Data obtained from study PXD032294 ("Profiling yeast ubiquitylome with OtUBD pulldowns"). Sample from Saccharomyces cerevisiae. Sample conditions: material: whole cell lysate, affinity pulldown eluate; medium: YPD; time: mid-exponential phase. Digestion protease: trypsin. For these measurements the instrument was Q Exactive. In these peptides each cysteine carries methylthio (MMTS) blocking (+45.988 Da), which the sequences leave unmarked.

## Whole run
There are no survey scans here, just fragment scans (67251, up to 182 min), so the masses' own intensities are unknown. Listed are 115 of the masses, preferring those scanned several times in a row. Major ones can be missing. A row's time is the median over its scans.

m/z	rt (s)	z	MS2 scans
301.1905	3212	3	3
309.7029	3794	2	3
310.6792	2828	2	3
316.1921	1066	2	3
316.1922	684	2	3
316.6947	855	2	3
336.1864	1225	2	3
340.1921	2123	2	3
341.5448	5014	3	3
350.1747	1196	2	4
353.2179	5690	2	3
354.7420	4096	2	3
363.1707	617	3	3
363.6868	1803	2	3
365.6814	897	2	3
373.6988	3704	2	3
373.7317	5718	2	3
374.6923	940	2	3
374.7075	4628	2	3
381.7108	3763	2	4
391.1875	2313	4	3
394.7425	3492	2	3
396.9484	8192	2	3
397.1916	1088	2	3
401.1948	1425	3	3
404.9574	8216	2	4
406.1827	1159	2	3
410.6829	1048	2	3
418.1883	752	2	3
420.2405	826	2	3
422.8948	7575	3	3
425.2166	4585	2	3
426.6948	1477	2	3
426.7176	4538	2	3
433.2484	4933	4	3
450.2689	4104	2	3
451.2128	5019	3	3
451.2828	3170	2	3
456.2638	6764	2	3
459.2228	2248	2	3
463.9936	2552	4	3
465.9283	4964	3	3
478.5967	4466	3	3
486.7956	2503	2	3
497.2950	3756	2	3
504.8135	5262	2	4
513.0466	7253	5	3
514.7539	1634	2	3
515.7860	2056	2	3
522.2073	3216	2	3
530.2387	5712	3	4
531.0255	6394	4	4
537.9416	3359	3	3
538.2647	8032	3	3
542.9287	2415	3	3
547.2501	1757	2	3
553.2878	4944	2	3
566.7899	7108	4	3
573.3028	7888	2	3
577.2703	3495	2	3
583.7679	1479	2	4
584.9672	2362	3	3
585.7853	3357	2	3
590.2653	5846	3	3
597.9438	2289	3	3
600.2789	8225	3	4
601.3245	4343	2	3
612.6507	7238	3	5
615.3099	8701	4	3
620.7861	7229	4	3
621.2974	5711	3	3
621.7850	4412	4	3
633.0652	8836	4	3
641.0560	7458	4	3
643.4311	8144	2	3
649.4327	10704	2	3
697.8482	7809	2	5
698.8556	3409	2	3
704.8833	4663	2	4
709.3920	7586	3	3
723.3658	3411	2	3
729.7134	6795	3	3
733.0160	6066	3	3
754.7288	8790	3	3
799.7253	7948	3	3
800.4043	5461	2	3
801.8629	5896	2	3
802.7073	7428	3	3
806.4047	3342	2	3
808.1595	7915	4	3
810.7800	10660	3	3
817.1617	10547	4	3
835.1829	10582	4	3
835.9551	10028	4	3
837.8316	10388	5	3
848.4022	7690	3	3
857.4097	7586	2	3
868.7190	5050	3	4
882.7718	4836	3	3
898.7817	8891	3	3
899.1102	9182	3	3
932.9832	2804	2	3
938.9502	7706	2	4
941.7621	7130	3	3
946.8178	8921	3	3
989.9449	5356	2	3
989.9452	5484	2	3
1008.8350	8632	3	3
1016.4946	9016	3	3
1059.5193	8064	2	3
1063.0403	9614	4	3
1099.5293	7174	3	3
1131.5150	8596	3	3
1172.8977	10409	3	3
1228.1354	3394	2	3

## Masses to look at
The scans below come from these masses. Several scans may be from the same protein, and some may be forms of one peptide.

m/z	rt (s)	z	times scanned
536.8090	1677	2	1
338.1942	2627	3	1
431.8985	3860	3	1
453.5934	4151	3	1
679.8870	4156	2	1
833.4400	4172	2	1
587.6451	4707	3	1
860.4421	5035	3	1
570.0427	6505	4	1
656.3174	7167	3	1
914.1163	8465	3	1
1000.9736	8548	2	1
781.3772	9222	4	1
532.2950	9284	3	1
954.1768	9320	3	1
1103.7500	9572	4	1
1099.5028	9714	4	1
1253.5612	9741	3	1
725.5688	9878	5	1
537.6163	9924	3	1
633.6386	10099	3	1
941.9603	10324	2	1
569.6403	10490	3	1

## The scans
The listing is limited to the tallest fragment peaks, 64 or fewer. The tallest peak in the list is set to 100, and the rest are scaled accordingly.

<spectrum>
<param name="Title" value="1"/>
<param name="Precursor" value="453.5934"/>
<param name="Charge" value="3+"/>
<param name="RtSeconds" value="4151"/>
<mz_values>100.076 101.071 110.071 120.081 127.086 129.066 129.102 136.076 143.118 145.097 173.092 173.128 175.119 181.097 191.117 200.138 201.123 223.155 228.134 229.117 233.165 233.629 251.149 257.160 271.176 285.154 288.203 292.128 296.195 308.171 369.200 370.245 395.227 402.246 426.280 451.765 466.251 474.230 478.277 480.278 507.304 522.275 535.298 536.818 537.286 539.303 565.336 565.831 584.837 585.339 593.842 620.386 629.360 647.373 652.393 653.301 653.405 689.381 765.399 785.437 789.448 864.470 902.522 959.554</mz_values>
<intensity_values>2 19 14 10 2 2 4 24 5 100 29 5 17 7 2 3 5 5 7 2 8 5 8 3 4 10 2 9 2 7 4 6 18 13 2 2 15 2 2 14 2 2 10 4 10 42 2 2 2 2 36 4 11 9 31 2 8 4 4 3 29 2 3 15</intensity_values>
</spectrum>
Fragment annotation: 101.071 (internal-AG-CO) | 110.071 (imm H) | 129.066 (internal-AG) | 145.097 (a2) | 173.092 (b2) | 175.119 (y1) | 200.138 (internal-NI-CO) | 223.155 (internal-LH-CO) | 228.134 (internal-NI) | 251.149 (internal-LH) | 271.176 (y2-NH3) | 285.154 (internal-GGIG) | 288.203 (y2) | 308.171 (internal-GLH) | 395.227 (y6^2) | 402.246 (y3) | 451.765 (y7^2) | 478.277 (internal-IHNI) | 480.278 (y8^2) | 522.275 (y4-NH3) | 536.818 (y9^2) | 539.303 (y4) | 565.336 (y10^2) | 593.842 (y11^2) | 629.360 (y12^2) | 652.393 (y5) | 689.381 (b8-H2O) | 789.448 (y6) | 902.522 (y7) | 959.554 (y8)
Ranked matches:
#1 TAGGIGLHIHNIR (prob. 0.99)

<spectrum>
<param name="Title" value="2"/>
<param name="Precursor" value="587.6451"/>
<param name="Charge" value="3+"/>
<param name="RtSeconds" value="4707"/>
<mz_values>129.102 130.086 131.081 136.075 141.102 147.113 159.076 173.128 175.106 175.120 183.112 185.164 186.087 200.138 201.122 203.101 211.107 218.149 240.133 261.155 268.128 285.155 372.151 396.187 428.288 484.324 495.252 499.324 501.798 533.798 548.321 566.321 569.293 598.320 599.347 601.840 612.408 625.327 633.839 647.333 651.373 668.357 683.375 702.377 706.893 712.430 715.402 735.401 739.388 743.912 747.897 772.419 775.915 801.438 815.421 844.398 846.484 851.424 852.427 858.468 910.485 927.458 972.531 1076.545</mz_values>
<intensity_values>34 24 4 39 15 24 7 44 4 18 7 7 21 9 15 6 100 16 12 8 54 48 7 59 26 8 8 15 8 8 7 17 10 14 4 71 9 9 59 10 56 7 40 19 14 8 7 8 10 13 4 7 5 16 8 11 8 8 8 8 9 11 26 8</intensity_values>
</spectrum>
Fragment annotation: 175.120 (y1) | 183.112 (a2) | 211.107 (b2) | 240.133 (a3) | 268.128 (b3) | 285.155 (internal-GQV) | 396.187 (b4) | 484.324 (y4-CH4SO) | 495.252 (b5) | 501.798 (y8-CH4SO^2) | 533.798 (y8^2) | 548.321 (y4) | 566.321 (y9-CH4SO^2) | 598.320 (y9^2) | 601.840 (y10-CH4SO^2) | 625.327 (y10-NH3^2) | 633.839 (y10^2) | 651.373 (y11-CH4SO^2) | 668.357 (y5-NH3) | 683.375 (y11^2) | 743.912 (y13-CH4SO^2) | 775.915 (y13^2) | 815.421 (y14-H2O^2) | 910.485 (y7) | 1076.545 (b10)
Ranked matches:
#1 IN[Ammonia-loss]GQVAERPQHLIM[Oxidation]R (prob. 0.75)

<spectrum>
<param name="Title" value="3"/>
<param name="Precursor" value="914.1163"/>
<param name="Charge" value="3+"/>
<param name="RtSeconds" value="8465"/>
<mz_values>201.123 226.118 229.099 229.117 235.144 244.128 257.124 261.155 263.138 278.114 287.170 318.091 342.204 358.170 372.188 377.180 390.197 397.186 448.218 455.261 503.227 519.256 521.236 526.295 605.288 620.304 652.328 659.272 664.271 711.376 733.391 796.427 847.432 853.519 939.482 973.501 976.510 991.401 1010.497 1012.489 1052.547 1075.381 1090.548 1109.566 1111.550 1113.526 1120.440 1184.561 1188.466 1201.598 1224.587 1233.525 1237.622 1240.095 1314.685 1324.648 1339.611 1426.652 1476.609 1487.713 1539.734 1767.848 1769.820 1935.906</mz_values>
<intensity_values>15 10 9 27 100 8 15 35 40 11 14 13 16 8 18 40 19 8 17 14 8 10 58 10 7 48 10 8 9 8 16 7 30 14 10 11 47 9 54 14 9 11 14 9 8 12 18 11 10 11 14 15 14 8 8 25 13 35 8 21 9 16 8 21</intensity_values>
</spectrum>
Fragment annotation: 201.123 (internal-IS) | 229.099 (internal-PM) | 235.144 (a2) | 244.128 (y2-NH3) | 257.124 (internal-NAA) | 261.155 (y2) | 263.138 (b2) | 278.114 (internal-YN) | 287.170 (internal-TGK) | 318.091 (internal-SDD) | 358.170 (internal-NAAT) | 372.188 (y3-H2O) | 377.180 (b3) | 390.197 (y3) | 448.218 (b4) | 503.227 (y4-H2O) | 519.256 (b5) | 521.236 (y4) | 620.304 (b6) | 659.272 (internal-PMISDD) | 733.391 (y6) | 847.432 (y7) | 973.501 (b10) | 1010.497 (y8) | 1052.547 (b11-H2O) | 1109.566 (y9) | 1111.550 (y20^2) | 1184.561 (b12-NH3) | 1201.598 (b12) | 1224.587 (y10) | 1314.685 (b13) | 1339.611 (y11) | 1426.652 (y12) | 1539.734 (y13) | 1935.906 (y17)
Ranked matches:
#1 YVNAATGKPAPMISDDVYNIVMENK (prob. 0.99)

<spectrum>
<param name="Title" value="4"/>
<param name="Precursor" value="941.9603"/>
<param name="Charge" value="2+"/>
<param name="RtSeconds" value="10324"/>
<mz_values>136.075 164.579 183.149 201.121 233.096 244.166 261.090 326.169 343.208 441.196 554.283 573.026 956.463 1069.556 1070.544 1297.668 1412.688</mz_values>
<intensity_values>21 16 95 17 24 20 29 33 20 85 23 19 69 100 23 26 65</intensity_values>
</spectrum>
Fragment annotation: 201.121 (internal-VT) | 233.096 (a2) | 261.090 (b2) | 326.169 (internal-PID) | 441.196 (internal-PIDD) | 554.283 (internal-PIDDI) | 956.463 (y8) | 1069.556 (y9) | 1297.668 (y11) | 1412.688 (y12)
Ranked matches:
#1 MEPIDDILFEVTDAFK (prob. 0.45)
#2 MEPIDDLLFEVTDAFK (prob. 0.45)
These differ only by I and L, which have the same mass.

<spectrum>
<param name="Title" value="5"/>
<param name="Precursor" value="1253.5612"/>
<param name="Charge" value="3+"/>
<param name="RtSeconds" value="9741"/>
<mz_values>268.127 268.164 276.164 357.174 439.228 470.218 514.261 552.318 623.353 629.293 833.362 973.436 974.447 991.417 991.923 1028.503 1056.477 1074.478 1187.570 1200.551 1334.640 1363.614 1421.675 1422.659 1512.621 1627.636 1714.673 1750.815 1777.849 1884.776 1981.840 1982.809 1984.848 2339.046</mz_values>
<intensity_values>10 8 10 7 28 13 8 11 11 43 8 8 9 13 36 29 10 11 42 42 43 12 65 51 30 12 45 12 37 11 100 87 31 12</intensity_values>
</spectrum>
Fragment annotation: 268.164 (internal-PGL) | 276.164 (y2) | 357.174 (internal-PTSA) | 439.228 (y3) | 514.261 (b4) | 552.318 (y4) | 623.353 (y5) | 629.293 (b5) | 973.436 (b8) | 974.447 (b8+i) | 991.417 (y17^2) | 1028.503 (y8) | 1056.477 (b9-H2O) | 1074.478 (b9) | 1187.570 (b10) | 1200.551 (y10) | 1334.640 (b11) | 1363.614 (y11) | 1421.675 (b12) | 1512.621 (y12) | 1627.636 (y13) | 1714.673 (y14) | 1777.849 (b16) | 1884.776 (y16) | 1981.840 (y17)
Ranked matches:
#1 RVEEN[Deamidated]GTWTLFSPTSAPGLSDCYGDEFEALYTR (prob. 0.98)

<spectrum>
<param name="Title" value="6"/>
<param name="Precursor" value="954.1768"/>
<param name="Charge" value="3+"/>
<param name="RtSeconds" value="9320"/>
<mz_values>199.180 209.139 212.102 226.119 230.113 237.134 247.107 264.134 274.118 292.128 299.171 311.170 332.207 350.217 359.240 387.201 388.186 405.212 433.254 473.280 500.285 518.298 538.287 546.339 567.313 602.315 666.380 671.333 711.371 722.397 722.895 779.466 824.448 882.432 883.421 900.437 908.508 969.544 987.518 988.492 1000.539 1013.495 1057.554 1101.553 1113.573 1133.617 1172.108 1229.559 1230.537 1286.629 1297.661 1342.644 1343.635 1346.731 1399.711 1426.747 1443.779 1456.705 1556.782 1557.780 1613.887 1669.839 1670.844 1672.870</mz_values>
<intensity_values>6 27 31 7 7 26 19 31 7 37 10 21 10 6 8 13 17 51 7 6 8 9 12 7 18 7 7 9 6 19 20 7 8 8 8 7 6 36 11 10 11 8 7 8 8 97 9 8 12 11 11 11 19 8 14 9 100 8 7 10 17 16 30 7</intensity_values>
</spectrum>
Fragment annotation: 212.102 (internal-PN) | 226.119 (internal-PQ) | 230.113 (internal-TQ) | 264.134 (a2) | 274.118 (b2-H2O) | 292.128 (b2) | 299.171 (internal-IQG) | 311.170 (internal-PNV) | 387.201 (b3-H2O) | 388.186 (b3-NH3) | 405.212 (b3) | 500.285 (b4-H2O) | 518.298 (b4) | 538.287 (y4) | 567.313 (y9^2) | 602.315 (b5-NH3) | 666.380 (y5) | 711.371 (internal-PQELKD) | 722.397 (y12^2) | 722.895 (y12^2+i) | 779.466 (y6) | 908.508 (y7) | 1057.554 (y19^2) | 1101.553 (b10-H2O) | 1133.617 (y9) | 1172.108 (y21^2) | 1286.629 (b12-H2O) | 1346.731 (y11) | 1399.711 (b13-H2O) | 1426.747 (y12-NH3) | 1443.779 (y12) | 1613.887 (y14)
Ranked matches:
#1 QYLITQN[Deamidated]GSIQGLPNVPQELKDLYK (prob. 0.55)
#2 QYLITQNGSIQ[Deamidated]GLPNVPQELKDLYK (prob. 0.10)
The site of the modification is ambiguous.

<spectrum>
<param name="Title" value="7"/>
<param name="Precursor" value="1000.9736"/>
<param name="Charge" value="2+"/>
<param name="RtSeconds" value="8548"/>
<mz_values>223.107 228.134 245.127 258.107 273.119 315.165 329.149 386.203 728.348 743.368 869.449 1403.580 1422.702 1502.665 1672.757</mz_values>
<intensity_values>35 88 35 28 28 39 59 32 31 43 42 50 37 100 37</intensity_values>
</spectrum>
Fragment annotation: 228.134 (b2) | 273.119 (internal-NSA) | 315.165 (b3) | 329.149 (y2) | 386.203 (b4) | 1403.580 (y10) | 1422.702 (b12) | 1502.665 (y11)
Ranked matches:
#1 LNSAIVYDRDFQYSYF (prob. 0.90)

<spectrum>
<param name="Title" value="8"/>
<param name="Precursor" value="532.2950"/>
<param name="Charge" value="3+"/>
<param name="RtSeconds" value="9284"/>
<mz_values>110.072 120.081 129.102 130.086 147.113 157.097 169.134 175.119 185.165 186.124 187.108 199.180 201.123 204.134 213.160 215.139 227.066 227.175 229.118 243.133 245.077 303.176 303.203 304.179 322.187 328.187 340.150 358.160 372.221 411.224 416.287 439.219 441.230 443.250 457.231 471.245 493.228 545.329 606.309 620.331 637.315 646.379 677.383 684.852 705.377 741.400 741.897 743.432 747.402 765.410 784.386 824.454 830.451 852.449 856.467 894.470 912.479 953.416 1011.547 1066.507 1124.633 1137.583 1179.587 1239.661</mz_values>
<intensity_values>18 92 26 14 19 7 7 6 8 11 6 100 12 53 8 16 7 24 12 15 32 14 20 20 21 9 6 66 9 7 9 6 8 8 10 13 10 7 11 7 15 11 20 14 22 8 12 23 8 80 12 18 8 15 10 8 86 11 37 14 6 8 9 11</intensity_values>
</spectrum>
Fragment annotation: 120.081 (imm F) | 129.102 (y1-H2O) | 130.086 (y1-NH3) | 147.113 (y1) | 199.180 (a2) | 201.123 (y2-NH3) | 227.175 (b2) | 304.179 (y5^2) | 340.150 (internal-DLE-H2O) | 358.160 (internal-DLE) | 443.250 (y4-NH3) | 620.331 (y10^2) | 684.852 (y11^2) | 741.400 (y12^2) | 741.897 (y12^2+i) | 824.454 (b7-NH3) | 1239.661 (y10)
Ranked matches:
#1 LLEKDLEFFELAK (prob. 0.90)

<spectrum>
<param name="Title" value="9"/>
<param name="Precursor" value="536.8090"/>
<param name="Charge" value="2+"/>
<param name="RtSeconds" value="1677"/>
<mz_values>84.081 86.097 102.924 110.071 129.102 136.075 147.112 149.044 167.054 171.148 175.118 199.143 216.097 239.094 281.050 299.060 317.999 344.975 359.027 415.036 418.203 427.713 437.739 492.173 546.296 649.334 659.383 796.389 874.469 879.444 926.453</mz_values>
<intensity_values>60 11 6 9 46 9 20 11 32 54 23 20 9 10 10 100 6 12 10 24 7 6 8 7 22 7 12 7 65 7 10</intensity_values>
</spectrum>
Fragment annotation: 84.081 (imm K-NH3) | 86.097 (imm L/I) | 171.148 (a2) | 175.118 (y1) | 199.143 (b2) | 418.203 (y3) | 437.739 (y7^2) | 546.296 (y4) | 659.383 (y5) | 874.469 (y7)
Ranked matches:
#1 VVSQIKNER (prob. 0.99)

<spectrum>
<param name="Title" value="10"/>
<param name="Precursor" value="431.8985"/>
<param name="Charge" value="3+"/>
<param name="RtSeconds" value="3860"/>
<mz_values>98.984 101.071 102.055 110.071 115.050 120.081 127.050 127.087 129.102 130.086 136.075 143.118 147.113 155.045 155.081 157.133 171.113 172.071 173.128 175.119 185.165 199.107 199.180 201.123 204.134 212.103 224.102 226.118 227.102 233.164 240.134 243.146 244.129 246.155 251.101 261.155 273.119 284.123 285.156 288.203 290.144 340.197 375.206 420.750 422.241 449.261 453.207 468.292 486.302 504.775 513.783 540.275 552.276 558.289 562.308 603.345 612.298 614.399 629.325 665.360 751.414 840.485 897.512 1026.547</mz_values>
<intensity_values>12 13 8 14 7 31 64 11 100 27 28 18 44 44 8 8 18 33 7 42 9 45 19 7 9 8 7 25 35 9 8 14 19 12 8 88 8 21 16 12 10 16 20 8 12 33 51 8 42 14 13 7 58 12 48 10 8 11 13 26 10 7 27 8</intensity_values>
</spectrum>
Fragment annotation: 136.075 (imm Y) | 175.119 (y1) | 226.118 (b2-H2O) | 227.102 (b2-NH3) | 244.129 (b2) | 273.119 (y2-NH3) | 290.144 (y2) | 453.207 (y3) | 540.275 (b5-H2O) | 552.276 (y4) | 558.289 (b5) | 612.298 (b6-NH3) | 629.325 (b6) | 665.360 (y5)
Ranked matches:
#1 DKLNSAIVYDR (prob. 0.99)

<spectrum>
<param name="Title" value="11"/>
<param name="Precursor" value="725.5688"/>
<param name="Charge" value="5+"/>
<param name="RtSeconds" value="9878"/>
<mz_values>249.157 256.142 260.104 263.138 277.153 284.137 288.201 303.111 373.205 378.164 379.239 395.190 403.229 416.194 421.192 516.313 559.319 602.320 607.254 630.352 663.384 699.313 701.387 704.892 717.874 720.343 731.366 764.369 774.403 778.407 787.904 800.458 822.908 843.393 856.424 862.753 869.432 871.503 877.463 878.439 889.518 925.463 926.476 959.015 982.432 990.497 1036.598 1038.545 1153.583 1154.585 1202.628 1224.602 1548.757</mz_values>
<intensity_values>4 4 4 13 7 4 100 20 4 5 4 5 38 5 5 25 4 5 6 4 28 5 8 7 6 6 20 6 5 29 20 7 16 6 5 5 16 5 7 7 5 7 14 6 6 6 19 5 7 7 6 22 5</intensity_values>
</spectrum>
Fragment annotation: 249.157 (internal-LY-CO) | 256.142 (internal-PW-CO) | 263.138 (b2) | 277.153 (internal-LY) | 284.137 (internal-PW) | 288.201 (y2) | 378.164 (b3) | 403.229 (y3) | 516.313 (y4) | 663.384 (y5) | 720.343 (internal-PWHADI) | 731.366 (b14^2) | 778.407 (y6) | 787.904 (b15^2) | 822.908 (y13^2) | 862.753 (b23^3) | 869.432 (b16^2) | 925.463 (y7) | 990.497 (b18^2) | 1038.545 (y8) | 1153.583 (y9) | 1154.585 (y9+i)
Ranked matches:
#1 YVDQGGNKRPGAFALYLEPWHADIFDFIDIR (prob. 0.99)

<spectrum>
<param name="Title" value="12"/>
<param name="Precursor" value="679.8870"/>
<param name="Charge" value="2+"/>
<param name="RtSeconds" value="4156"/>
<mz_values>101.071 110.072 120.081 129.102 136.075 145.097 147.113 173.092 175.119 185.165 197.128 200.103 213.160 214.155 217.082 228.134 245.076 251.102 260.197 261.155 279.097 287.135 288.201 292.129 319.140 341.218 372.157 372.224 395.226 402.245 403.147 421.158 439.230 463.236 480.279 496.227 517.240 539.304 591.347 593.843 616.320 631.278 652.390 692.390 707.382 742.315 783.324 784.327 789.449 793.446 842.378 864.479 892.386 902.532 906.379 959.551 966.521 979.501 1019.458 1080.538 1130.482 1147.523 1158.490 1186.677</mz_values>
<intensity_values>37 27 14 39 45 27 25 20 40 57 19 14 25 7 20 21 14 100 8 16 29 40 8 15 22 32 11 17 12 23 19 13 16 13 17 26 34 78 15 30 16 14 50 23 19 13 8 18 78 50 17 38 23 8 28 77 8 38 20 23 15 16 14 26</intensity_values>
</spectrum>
Same neutral mass as scan 1, at another charge and at about the same time. Recurring here: scan 1's y4, y5, y6, y6^2, y7, y8, y8^2 and y11^2.
Fragment annotation: 110.072 (imm H) | 145.097 (a2) | 173.092 (b2) | 175.119 (y1) | 228.134 (internal-GGI) | 287.135 (b4) | 288.201 (y2) | 341.218 (internal-GIGL) | 395.226 (y6^2) | 402.245 (y3) | 439.230 (b6-H2O) | 480.279 (y8^2) | 539.304 (y4) | 593.843 (y11^2) | 652.390 (y5) | 707.382 (b8) | 789.449 (y6) | 902.532 (y7) | 959.551 (y8) | 1186.677 (y11)
Ranked matches:
#1 TAGGIGLHIHNIR (prob. 0.99)

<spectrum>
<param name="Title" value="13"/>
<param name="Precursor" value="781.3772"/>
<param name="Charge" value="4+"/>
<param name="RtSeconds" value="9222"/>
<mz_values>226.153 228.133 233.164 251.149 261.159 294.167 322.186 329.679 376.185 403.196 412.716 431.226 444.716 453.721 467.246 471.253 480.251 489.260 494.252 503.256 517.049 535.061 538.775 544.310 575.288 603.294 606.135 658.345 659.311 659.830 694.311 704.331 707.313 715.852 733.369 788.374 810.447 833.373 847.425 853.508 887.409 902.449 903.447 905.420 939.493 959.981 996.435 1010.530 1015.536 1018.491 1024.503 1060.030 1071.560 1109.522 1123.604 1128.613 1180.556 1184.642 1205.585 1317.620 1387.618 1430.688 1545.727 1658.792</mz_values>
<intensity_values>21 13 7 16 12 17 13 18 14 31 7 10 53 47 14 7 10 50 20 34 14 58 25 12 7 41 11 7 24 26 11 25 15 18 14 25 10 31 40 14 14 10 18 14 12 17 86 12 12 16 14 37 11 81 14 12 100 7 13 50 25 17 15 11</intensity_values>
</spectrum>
Fragment annotation: 431.226 (y4-NH3) | 544.310 (y5-NH3) | 694.311 (y12^2) | 704.331 (b13^2) | 707.313 (b6) | 887.409 (b8-H2O) | 905.420 (b8) | 1018.491 (b9) | 1387.618 (y12)
Ranked matches:
#1 YFTHASPTLFNAGTPKPQMSSCFLVAMK with an M+2 precursor (prob. 0.60)

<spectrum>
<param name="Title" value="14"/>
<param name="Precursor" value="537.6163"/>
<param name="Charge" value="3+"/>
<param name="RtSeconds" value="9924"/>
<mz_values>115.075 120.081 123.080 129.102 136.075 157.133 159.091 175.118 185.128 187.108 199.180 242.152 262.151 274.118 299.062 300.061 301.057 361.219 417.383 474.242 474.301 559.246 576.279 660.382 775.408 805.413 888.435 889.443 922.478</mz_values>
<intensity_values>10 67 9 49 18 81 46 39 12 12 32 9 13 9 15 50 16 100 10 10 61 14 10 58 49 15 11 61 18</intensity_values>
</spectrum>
Fragment annotation: 120.081 (imm F) | 136.075 (imm Y) | 157.133 (a2) | 159.091 (imm W) | 175.118 (y1) | 185.128 (b2) | 187.108 (internal-VS) | 262.151 (y2) | 361.219 (y3) | 474.301 (y4) | 559.246 (b5-NH3) | 576.279 (b5) | 660.382 (y5) | 775.408 (y6) | 922.478 (y7)
Ranked matches:
#1 AIYNNLFDWIVSR (prob. 0.99)

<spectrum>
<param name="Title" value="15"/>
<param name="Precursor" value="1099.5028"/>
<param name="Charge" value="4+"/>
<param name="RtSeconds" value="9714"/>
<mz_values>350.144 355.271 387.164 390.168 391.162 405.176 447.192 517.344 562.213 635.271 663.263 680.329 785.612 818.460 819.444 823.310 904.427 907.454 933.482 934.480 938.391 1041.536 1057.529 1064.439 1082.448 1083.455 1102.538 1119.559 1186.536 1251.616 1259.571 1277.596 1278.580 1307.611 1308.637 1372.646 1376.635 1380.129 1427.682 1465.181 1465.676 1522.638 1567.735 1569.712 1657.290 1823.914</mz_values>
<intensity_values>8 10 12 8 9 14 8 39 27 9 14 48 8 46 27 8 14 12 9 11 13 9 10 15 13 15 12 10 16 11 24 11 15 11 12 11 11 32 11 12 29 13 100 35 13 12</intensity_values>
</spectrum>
Fragment annotation: 390.168 (internal-PYE) | 391.162 (internal-QFD) | 517.344 (y4) | 562.213 (b5) | 635.271 (a6) | 663.263 (b6) | 818.460 (y6) | 933.482 (y7) | 934.480 (y7+i) | 938.391 (b8) | 1064.439 (b10-H2O) | 1082.448 (b10) | 1083.455 (b10+i) | 1102.538 (y8-NH3) | 1119.559 (y8) | 1259.571 (y19^2) | 1307.611 (y10) | 1380.129 (y21^2) | 1427.682 (y22-H2O^2) | 1465.181 (y23^2) | 1465.676 (y23^2+i) | 1522.638 (b15) | 1567.735 (y12) | 1823.914 (y14)
Ranked matches:
#1 DGPYETFQGSPASQGILQFDMWDQKPYGMWDWDTLRK with an M+1 precursor (prob. 0.75)
#2 DGPYETFQGSPASQ[Deamidated]GILQFDMWDQKPYGMWDWDTLRK (prob. 0.10)
Deamidation and a 13C precursor both add about 1 Da.

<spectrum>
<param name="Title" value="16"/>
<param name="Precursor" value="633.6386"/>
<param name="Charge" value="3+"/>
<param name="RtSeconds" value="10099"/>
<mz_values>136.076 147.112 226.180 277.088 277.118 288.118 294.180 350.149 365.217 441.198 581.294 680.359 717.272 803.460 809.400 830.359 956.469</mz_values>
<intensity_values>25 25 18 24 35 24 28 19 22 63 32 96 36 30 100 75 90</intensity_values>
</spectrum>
Fragment annotation: 147.112 (y1) | 277.088 (b2) | 277.118 (internal-FE) | 288.118 (internal-TDA) | 294.180 (y2) | 365.217 (y3) | 441.198 (internal-PIDD) | 581.294 (y5) | 680.359 (y6) | 717.272 (b6) | 809.400 (y7) | 830.359 (b7) | 956.469 (y8)
Ranked matches:
#1 M[Oxidation]EPIDDILFEVTDAFK (prob. 0.50)
#2 M[Oxidation]EPIDDLLFEVTDAFK (prob. 0.50)
These differ only by I and L, which have the same mass.

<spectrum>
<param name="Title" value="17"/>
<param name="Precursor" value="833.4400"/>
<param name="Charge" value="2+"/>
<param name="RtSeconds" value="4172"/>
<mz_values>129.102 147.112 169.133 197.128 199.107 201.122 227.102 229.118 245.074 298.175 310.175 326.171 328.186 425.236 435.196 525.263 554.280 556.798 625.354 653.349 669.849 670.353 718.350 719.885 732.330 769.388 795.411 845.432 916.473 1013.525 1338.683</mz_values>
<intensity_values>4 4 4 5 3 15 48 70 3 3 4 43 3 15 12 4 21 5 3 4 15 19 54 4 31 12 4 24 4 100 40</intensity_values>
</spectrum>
Fragment annotation: 129.102 (y1-H2O) | 147.112 (y1) | 169.133 (internal-VP-CO) | 197.128 (internal-VP) | 199.107 (internal-PT) | 201.122 (a2) | 227.102 (internal-PE) | 229.118 (b2) | 310.175 (b3-H2O) | 326.171 (internal-EVP) | 328.186 (b3) | 425.236 (b4) | 554.280 (b5) | 556.798 (y10^2) | 625.354 (a6) | 653.349 (b6) | 669.849 (y12^2) | 670.353 (y12^2+i) | 845.432 (y7) | 916.473 (y8) | 1013.525 (y9) | 1338.683 (y12)
Ranked matches:
#1 VEVPEVPAPTKNEEK (prob. 0.99)

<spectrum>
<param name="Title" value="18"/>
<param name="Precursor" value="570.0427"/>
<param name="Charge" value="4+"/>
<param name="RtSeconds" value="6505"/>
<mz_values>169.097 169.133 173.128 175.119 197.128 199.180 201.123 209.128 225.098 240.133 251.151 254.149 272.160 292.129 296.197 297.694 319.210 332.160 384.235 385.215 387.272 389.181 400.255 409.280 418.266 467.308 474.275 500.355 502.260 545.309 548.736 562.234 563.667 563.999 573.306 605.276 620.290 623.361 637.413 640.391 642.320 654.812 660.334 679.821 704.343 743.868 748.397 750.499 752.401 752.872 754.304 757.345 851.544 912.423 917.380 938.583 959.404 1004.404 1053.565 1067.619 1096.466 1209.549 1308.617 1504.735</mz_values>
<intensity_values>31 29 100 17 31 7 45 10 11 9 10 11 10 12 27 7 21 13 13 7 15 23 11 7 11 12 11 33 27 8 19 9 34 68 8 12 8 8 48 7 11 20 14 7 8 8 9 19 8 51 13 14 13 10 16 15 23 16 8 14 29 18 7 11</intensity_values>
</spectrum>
Fragment annotation: none made
Ranked matches: unidentified

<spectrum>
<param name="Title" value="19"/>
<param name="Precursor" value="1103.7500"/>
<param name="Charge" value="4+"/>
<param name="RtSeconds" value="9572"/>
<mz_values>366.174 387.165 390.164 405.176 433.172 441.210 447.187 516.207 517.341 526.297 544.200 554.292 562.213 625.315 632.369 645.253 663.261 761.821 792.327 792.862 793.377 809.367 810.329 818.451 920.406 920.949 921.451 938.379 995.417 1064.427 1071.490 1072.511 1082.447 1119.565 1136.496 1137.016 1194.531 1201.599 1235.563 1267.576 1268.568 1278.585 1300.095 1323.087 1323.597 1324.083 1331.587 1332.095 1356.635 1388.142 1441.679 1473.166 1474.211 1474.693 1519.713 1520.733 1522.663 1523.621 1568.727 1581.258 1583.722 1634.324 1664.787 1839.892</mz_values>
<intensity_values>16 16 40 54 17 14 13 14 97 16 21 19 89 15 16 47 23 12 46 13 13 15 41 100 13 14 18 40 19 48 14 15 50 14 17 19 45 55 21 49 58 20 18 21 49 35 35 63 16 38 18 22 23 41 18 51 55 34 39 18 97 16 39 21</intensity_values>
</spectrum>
Fragment annotation: 390.164 (internal-PYE) | 405.176 (a4) | 433.172 (b4) | 441.210 (internal-PASQG) | 447.187 (internal-GPYE) | 517.341 (y4) | 544.200 (b5-H2O) | 554.292 (internal-PASQGI) | 562.213 (b5) | 632.369 (y5) | 645.253 (b6-H2O) | 663.261 (b6) | 792.327 (b7-H2O) | 810.329 (b7) | 818.451 (y6) | 938.379 (b8) | 995.417 (b9) | 1064.427 (b10-H2O) | 1082.447 (b10) | 1119.565 (y8) | 1235.563 (y19-CH4SO^2) | 1267.576 (y19^2) | 1323.087 (y20-NH3^2) | 1323.597 (y10) | 1331.587 (y20^2) | 1332.095 (y20^2+i) | 1388.142 (y21^2) | 1473.166 (y23^2) | 1522.663 (b15) | 1583.722 (y12) | 1664.787 (y27^2) | 1839.892 (y14)
Ranked matches:
#1 DGPYETFQGSPASQGILQFDMWDQKPYGM[Oxidation]WDWDTLRK with an M+2 precursor (prob. 0.50)
#2 DGPYETFQGSPASQGILQFDMWDQ[Deamidated]KPYGM[Oxidation]WDWDTLRK with an M+1 precursor (prob. 0.40)
#3 DGPYETFQGSPASQ[Deamidated]GILQFDMWDQKPYGM[Oxidation]WDWDTLRK with an M+1 precursor (prob. 0.05)
Deamidation and a 13C precursor both add about 1 Da.

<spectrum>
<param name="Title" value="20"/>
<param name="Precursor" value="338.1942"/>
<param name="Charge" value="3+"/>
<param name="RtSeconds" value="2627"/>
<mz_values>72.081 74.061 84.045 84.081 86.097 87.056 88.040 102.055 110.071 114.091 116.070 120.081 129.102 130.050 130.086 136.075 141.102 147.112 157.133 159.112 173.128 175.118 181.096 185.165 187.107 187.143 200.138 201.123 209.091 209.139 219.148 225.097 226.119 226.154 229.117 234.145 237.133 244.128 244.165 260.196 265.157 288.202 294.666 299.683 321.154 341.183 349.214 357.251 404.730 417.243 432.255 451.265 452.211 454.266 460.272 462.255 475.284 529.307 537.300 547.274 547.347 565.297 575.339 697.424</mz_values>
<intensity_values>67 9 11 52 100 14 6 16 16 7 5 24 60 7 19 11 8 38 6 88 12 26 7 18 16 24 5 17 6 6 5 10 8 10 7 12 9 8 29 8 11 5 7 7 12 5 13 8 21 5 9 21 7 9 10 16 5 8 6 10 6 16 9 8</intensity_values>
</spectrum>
Fragment annotation: 72.081 (imm V) | 74.061 (y1^2) | 84.045 (imm E-H2O) | 84.081 (imm K-NH3) | 86.097 (imm L/I) | 88.040 (imm D) | 102.055 (imm E) | 129.102 (y1-H2O) | 130.086 (y1-NH3) | 147.112 (y1) | 159.112 (a2) | 187.107 (b2) | 201.123 (internal-VE-CO) | 226.154 (y2-H2O) | 229.117 (internal-VE) | 244.128 (internal-DK) | 244.165 (y2) | 341.183 (internal-PDK) | 349.214 (y6^2) | 357.251 (y3) | 404.730 (y7-H2O^2) | 454.266 (y8-H2O^2) | 697.424 (y6)
Ranked matches:
#1 SVEPDKLPK (prob. 0.99)

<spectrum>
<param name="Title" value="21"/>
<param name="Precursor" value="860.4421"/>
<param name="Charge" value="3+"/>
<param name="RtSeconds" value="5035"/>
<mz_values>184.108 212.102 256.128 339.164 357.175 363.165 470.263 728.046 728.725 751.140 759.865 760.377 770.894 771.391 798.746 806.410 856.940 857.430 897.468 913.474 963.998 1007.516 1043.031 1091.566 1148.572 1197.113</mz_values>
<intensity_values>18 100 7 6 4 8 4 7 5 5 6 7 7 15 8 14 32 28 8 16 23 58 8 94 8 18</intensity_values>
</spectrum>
Fragment annotation: 184.108 (internal-PN-CO) | 212.102 (internal-PN) | 256.128 (internal-PAS) | 357.175 (internal-PAST) | 770.894 (y15^2) | 806.410 (y16^2) | 856.940 (y17^2) | 897.468 (y9) | 913.474 (y18^2) | 963.998 (y19^2) | 1007.516 (y20^2) | 1043.031 (y21^2) | 1091.566 (y22^2) | 1148.572 (y23^2) | 1197.113 (y24^2)
Ranked matches:
#1 SVPNPASTLTASQSNARPSPPTAATR (prob. 0.90)

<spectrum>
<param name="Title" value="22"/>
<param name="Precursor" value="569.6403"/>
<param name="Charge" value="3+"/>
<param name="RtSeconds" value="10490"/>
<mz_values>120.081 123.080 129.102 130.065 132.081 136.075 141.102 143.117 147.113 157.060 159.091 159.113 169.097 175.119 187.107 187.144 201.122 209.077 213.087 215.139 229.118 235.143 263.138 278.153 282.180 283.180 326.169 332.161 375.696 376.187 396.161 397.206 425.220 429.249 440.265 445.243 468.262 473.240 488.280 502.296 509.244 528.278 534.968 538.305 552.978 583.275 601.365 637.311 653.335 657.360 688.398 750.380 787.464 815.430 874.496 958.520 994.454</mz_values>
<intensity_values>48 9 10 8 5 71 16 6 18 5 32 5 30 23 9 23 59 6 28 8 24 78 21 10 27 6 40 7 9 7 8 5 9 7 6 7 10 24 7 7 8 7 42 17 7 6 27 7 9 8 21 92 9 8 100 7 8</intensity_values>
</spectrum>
Fragment annotation: 120.081 (imm F) | 129.102 (y1-H2O) | 147.113 (y1) | 159.091 (imm W) | 201.122 (a2) | 229.118 (b2) | 278.153 (y2) | 282.180 (internal-PAL) | 326.169 (internal-IPD) | 375.696 (y6^2) | 376.187 (b3) | 425.220 (y3) | 429.249 (internal-LFPA) | 445.243 (a4) | 468.262 (internal-PALW) | 473.240 (b4) | 538.305 (y4) | 653.335 (y5) | 657.360 (b6) | 750.380 (y6)
Ranked matches:
#1 DLFPALWIPDLFMK with an M+1 precursor (prob. 0.99)

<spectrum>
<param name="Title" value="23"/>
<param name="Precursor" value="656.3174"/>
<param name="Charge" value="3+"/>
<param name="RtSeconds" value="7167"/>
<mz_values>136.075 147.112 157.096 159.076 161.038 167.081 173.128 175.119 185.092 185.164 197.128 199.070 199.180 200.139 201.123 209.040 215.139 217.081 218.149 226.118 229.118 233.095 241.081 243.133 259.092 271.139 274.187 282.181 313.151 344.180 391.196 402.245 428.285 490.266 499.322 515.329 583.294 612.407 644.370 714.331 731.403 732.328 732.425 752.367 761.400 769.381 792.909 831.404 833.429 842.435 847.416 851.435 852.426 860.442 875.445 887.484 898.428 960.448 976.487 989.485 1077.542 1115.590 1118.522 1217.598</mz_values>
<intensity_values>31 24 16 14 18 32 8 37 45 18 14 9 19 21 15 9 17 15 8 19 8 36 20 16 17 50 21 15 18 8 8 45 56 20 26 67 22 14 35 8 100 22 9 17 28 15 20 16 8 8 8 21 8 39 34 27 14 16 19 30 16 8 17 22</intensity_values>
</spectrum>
Fragment annotation: 175.119 (y1) | 233.095 (a2) | 274.187 (y2) | 391.196 (internal-FDK) | 402.245 (y3) | 490.266 (internal-FDKV) | 515.329 (y4) | 644.370 (y5) | 731.403 (y6) | 831.404 (b7-H2O) | 842.435 (y7-H2O) | 860.442 (y7) | 960.448 (b8-H2O) | 989.485 (y8) | 1118.522 (y9) | 1217.598 (y10)
Ranked matches:
#1 EMFDKVVEEESELQVR (prob. 0.99)

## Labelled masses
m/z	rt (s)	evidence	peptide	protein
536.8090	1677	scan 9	VVSQIKNER	MYO5 (or a close relative)
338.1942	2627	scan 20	SVEPDKLPK	YBP1
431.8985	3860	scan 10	DKLNSAIVYDR	RNR1
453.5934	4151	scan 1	TAGGIGLHIHNIR	RNR1
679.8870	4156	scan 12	TAGGIGLHIHNIR	RNR1
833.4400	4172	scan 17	VEVPEVPAPTKNEEK	RNR1
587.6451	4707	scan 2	IN[Ammonia-loss]GQVAERPQHLIM[Oxidation]R (uncertain)	RNR1, if the peptide is right
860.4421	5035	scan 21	SVPNPASTLTASQSNARPSPPTAATR	MYO5
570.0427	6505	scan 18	unknown	-
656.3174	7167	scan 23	EMFDKVVEEESELQVR	YBP1
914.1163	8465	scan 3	YVNAATGKPAPMISDDVYNIVMENK	RNR1
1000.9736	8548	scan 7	LNSAIVYDRDFQYSYF	RNR1
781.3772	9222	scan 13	YFTHASPTLFNAGTPKPQMSSCFLVAMK with an M+2 precursor (uncertain)	RNR1, if the peptide is right
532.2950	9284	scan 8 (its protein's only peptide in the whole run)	LLEKDLEFFELAK	NNT1 (rests on one peptide)
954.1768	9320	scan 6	QYLITQN[Deamidated]GSIQGLPNVPQELKDLYK (uncertain)	RNR1, if the peptide is right
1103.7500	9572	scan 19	DGPYETFQGSPASQGILQFDMWDQKPYGM[Oxidation]WDWDTLRK with an M+2 precursor (uncertain)	RNR1
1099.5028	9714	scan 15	DGPYETFQGSPASQGILQFDMWDQKPYGMWDWDTLRK with an M+1 precursor (uncertain)	RNR1
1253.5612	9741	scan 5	RVEEN[Deamidated]GTWTLFSPTSAPGLSDCYGDEFEALYTR	RNR1
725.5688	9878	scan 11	YVDQGGNKRPGAFALYLEPWHADIFDFIDIR	RNR1
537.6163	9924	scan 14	AIYNNLFDWIVSR	MYO5
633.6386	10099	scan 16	M[Oxidation]EPIDDILFEVTDAFK (I or L uncertain)	YBP1
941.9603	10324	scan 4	MEPIDDILFEVTDAFK (I or L uncertain)	YBP1
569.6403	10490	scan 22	DLFPALWIPDLFMK with an M+1 precursor	RNR1 (or a close relative)

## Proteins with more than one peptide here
- Scans 1, 3, 5, 7, 10, 11, 12, 15, 17, 19 and 22: 9 peptides of Ribonucleoside-diphosphate reductase large chain 1 (RNR1, P21524). These scans cover residues 104-146, 244-256, 285-315, 327-373, 554-590 and 839-853 of its 888 residues. 1 of the peptides could also come from a close relative. Scans 2, 6 and 13 may belong here too.
- Scans 4, 16, 20 and 23: 3 peptides of YAP1-binding protein 1 (YBP1, P38315). These scans cover residues 1-16, 258-273 and 647-655 of its 674 residues.
- Scans 9, 14 and 21: 3 peptides of Myosin-5 (MYO5, Q04439). These scans cover residues 217-225, 378-390 and 1027-1052 of its 1219 residues. 1 of the peptides could also come from a close relative.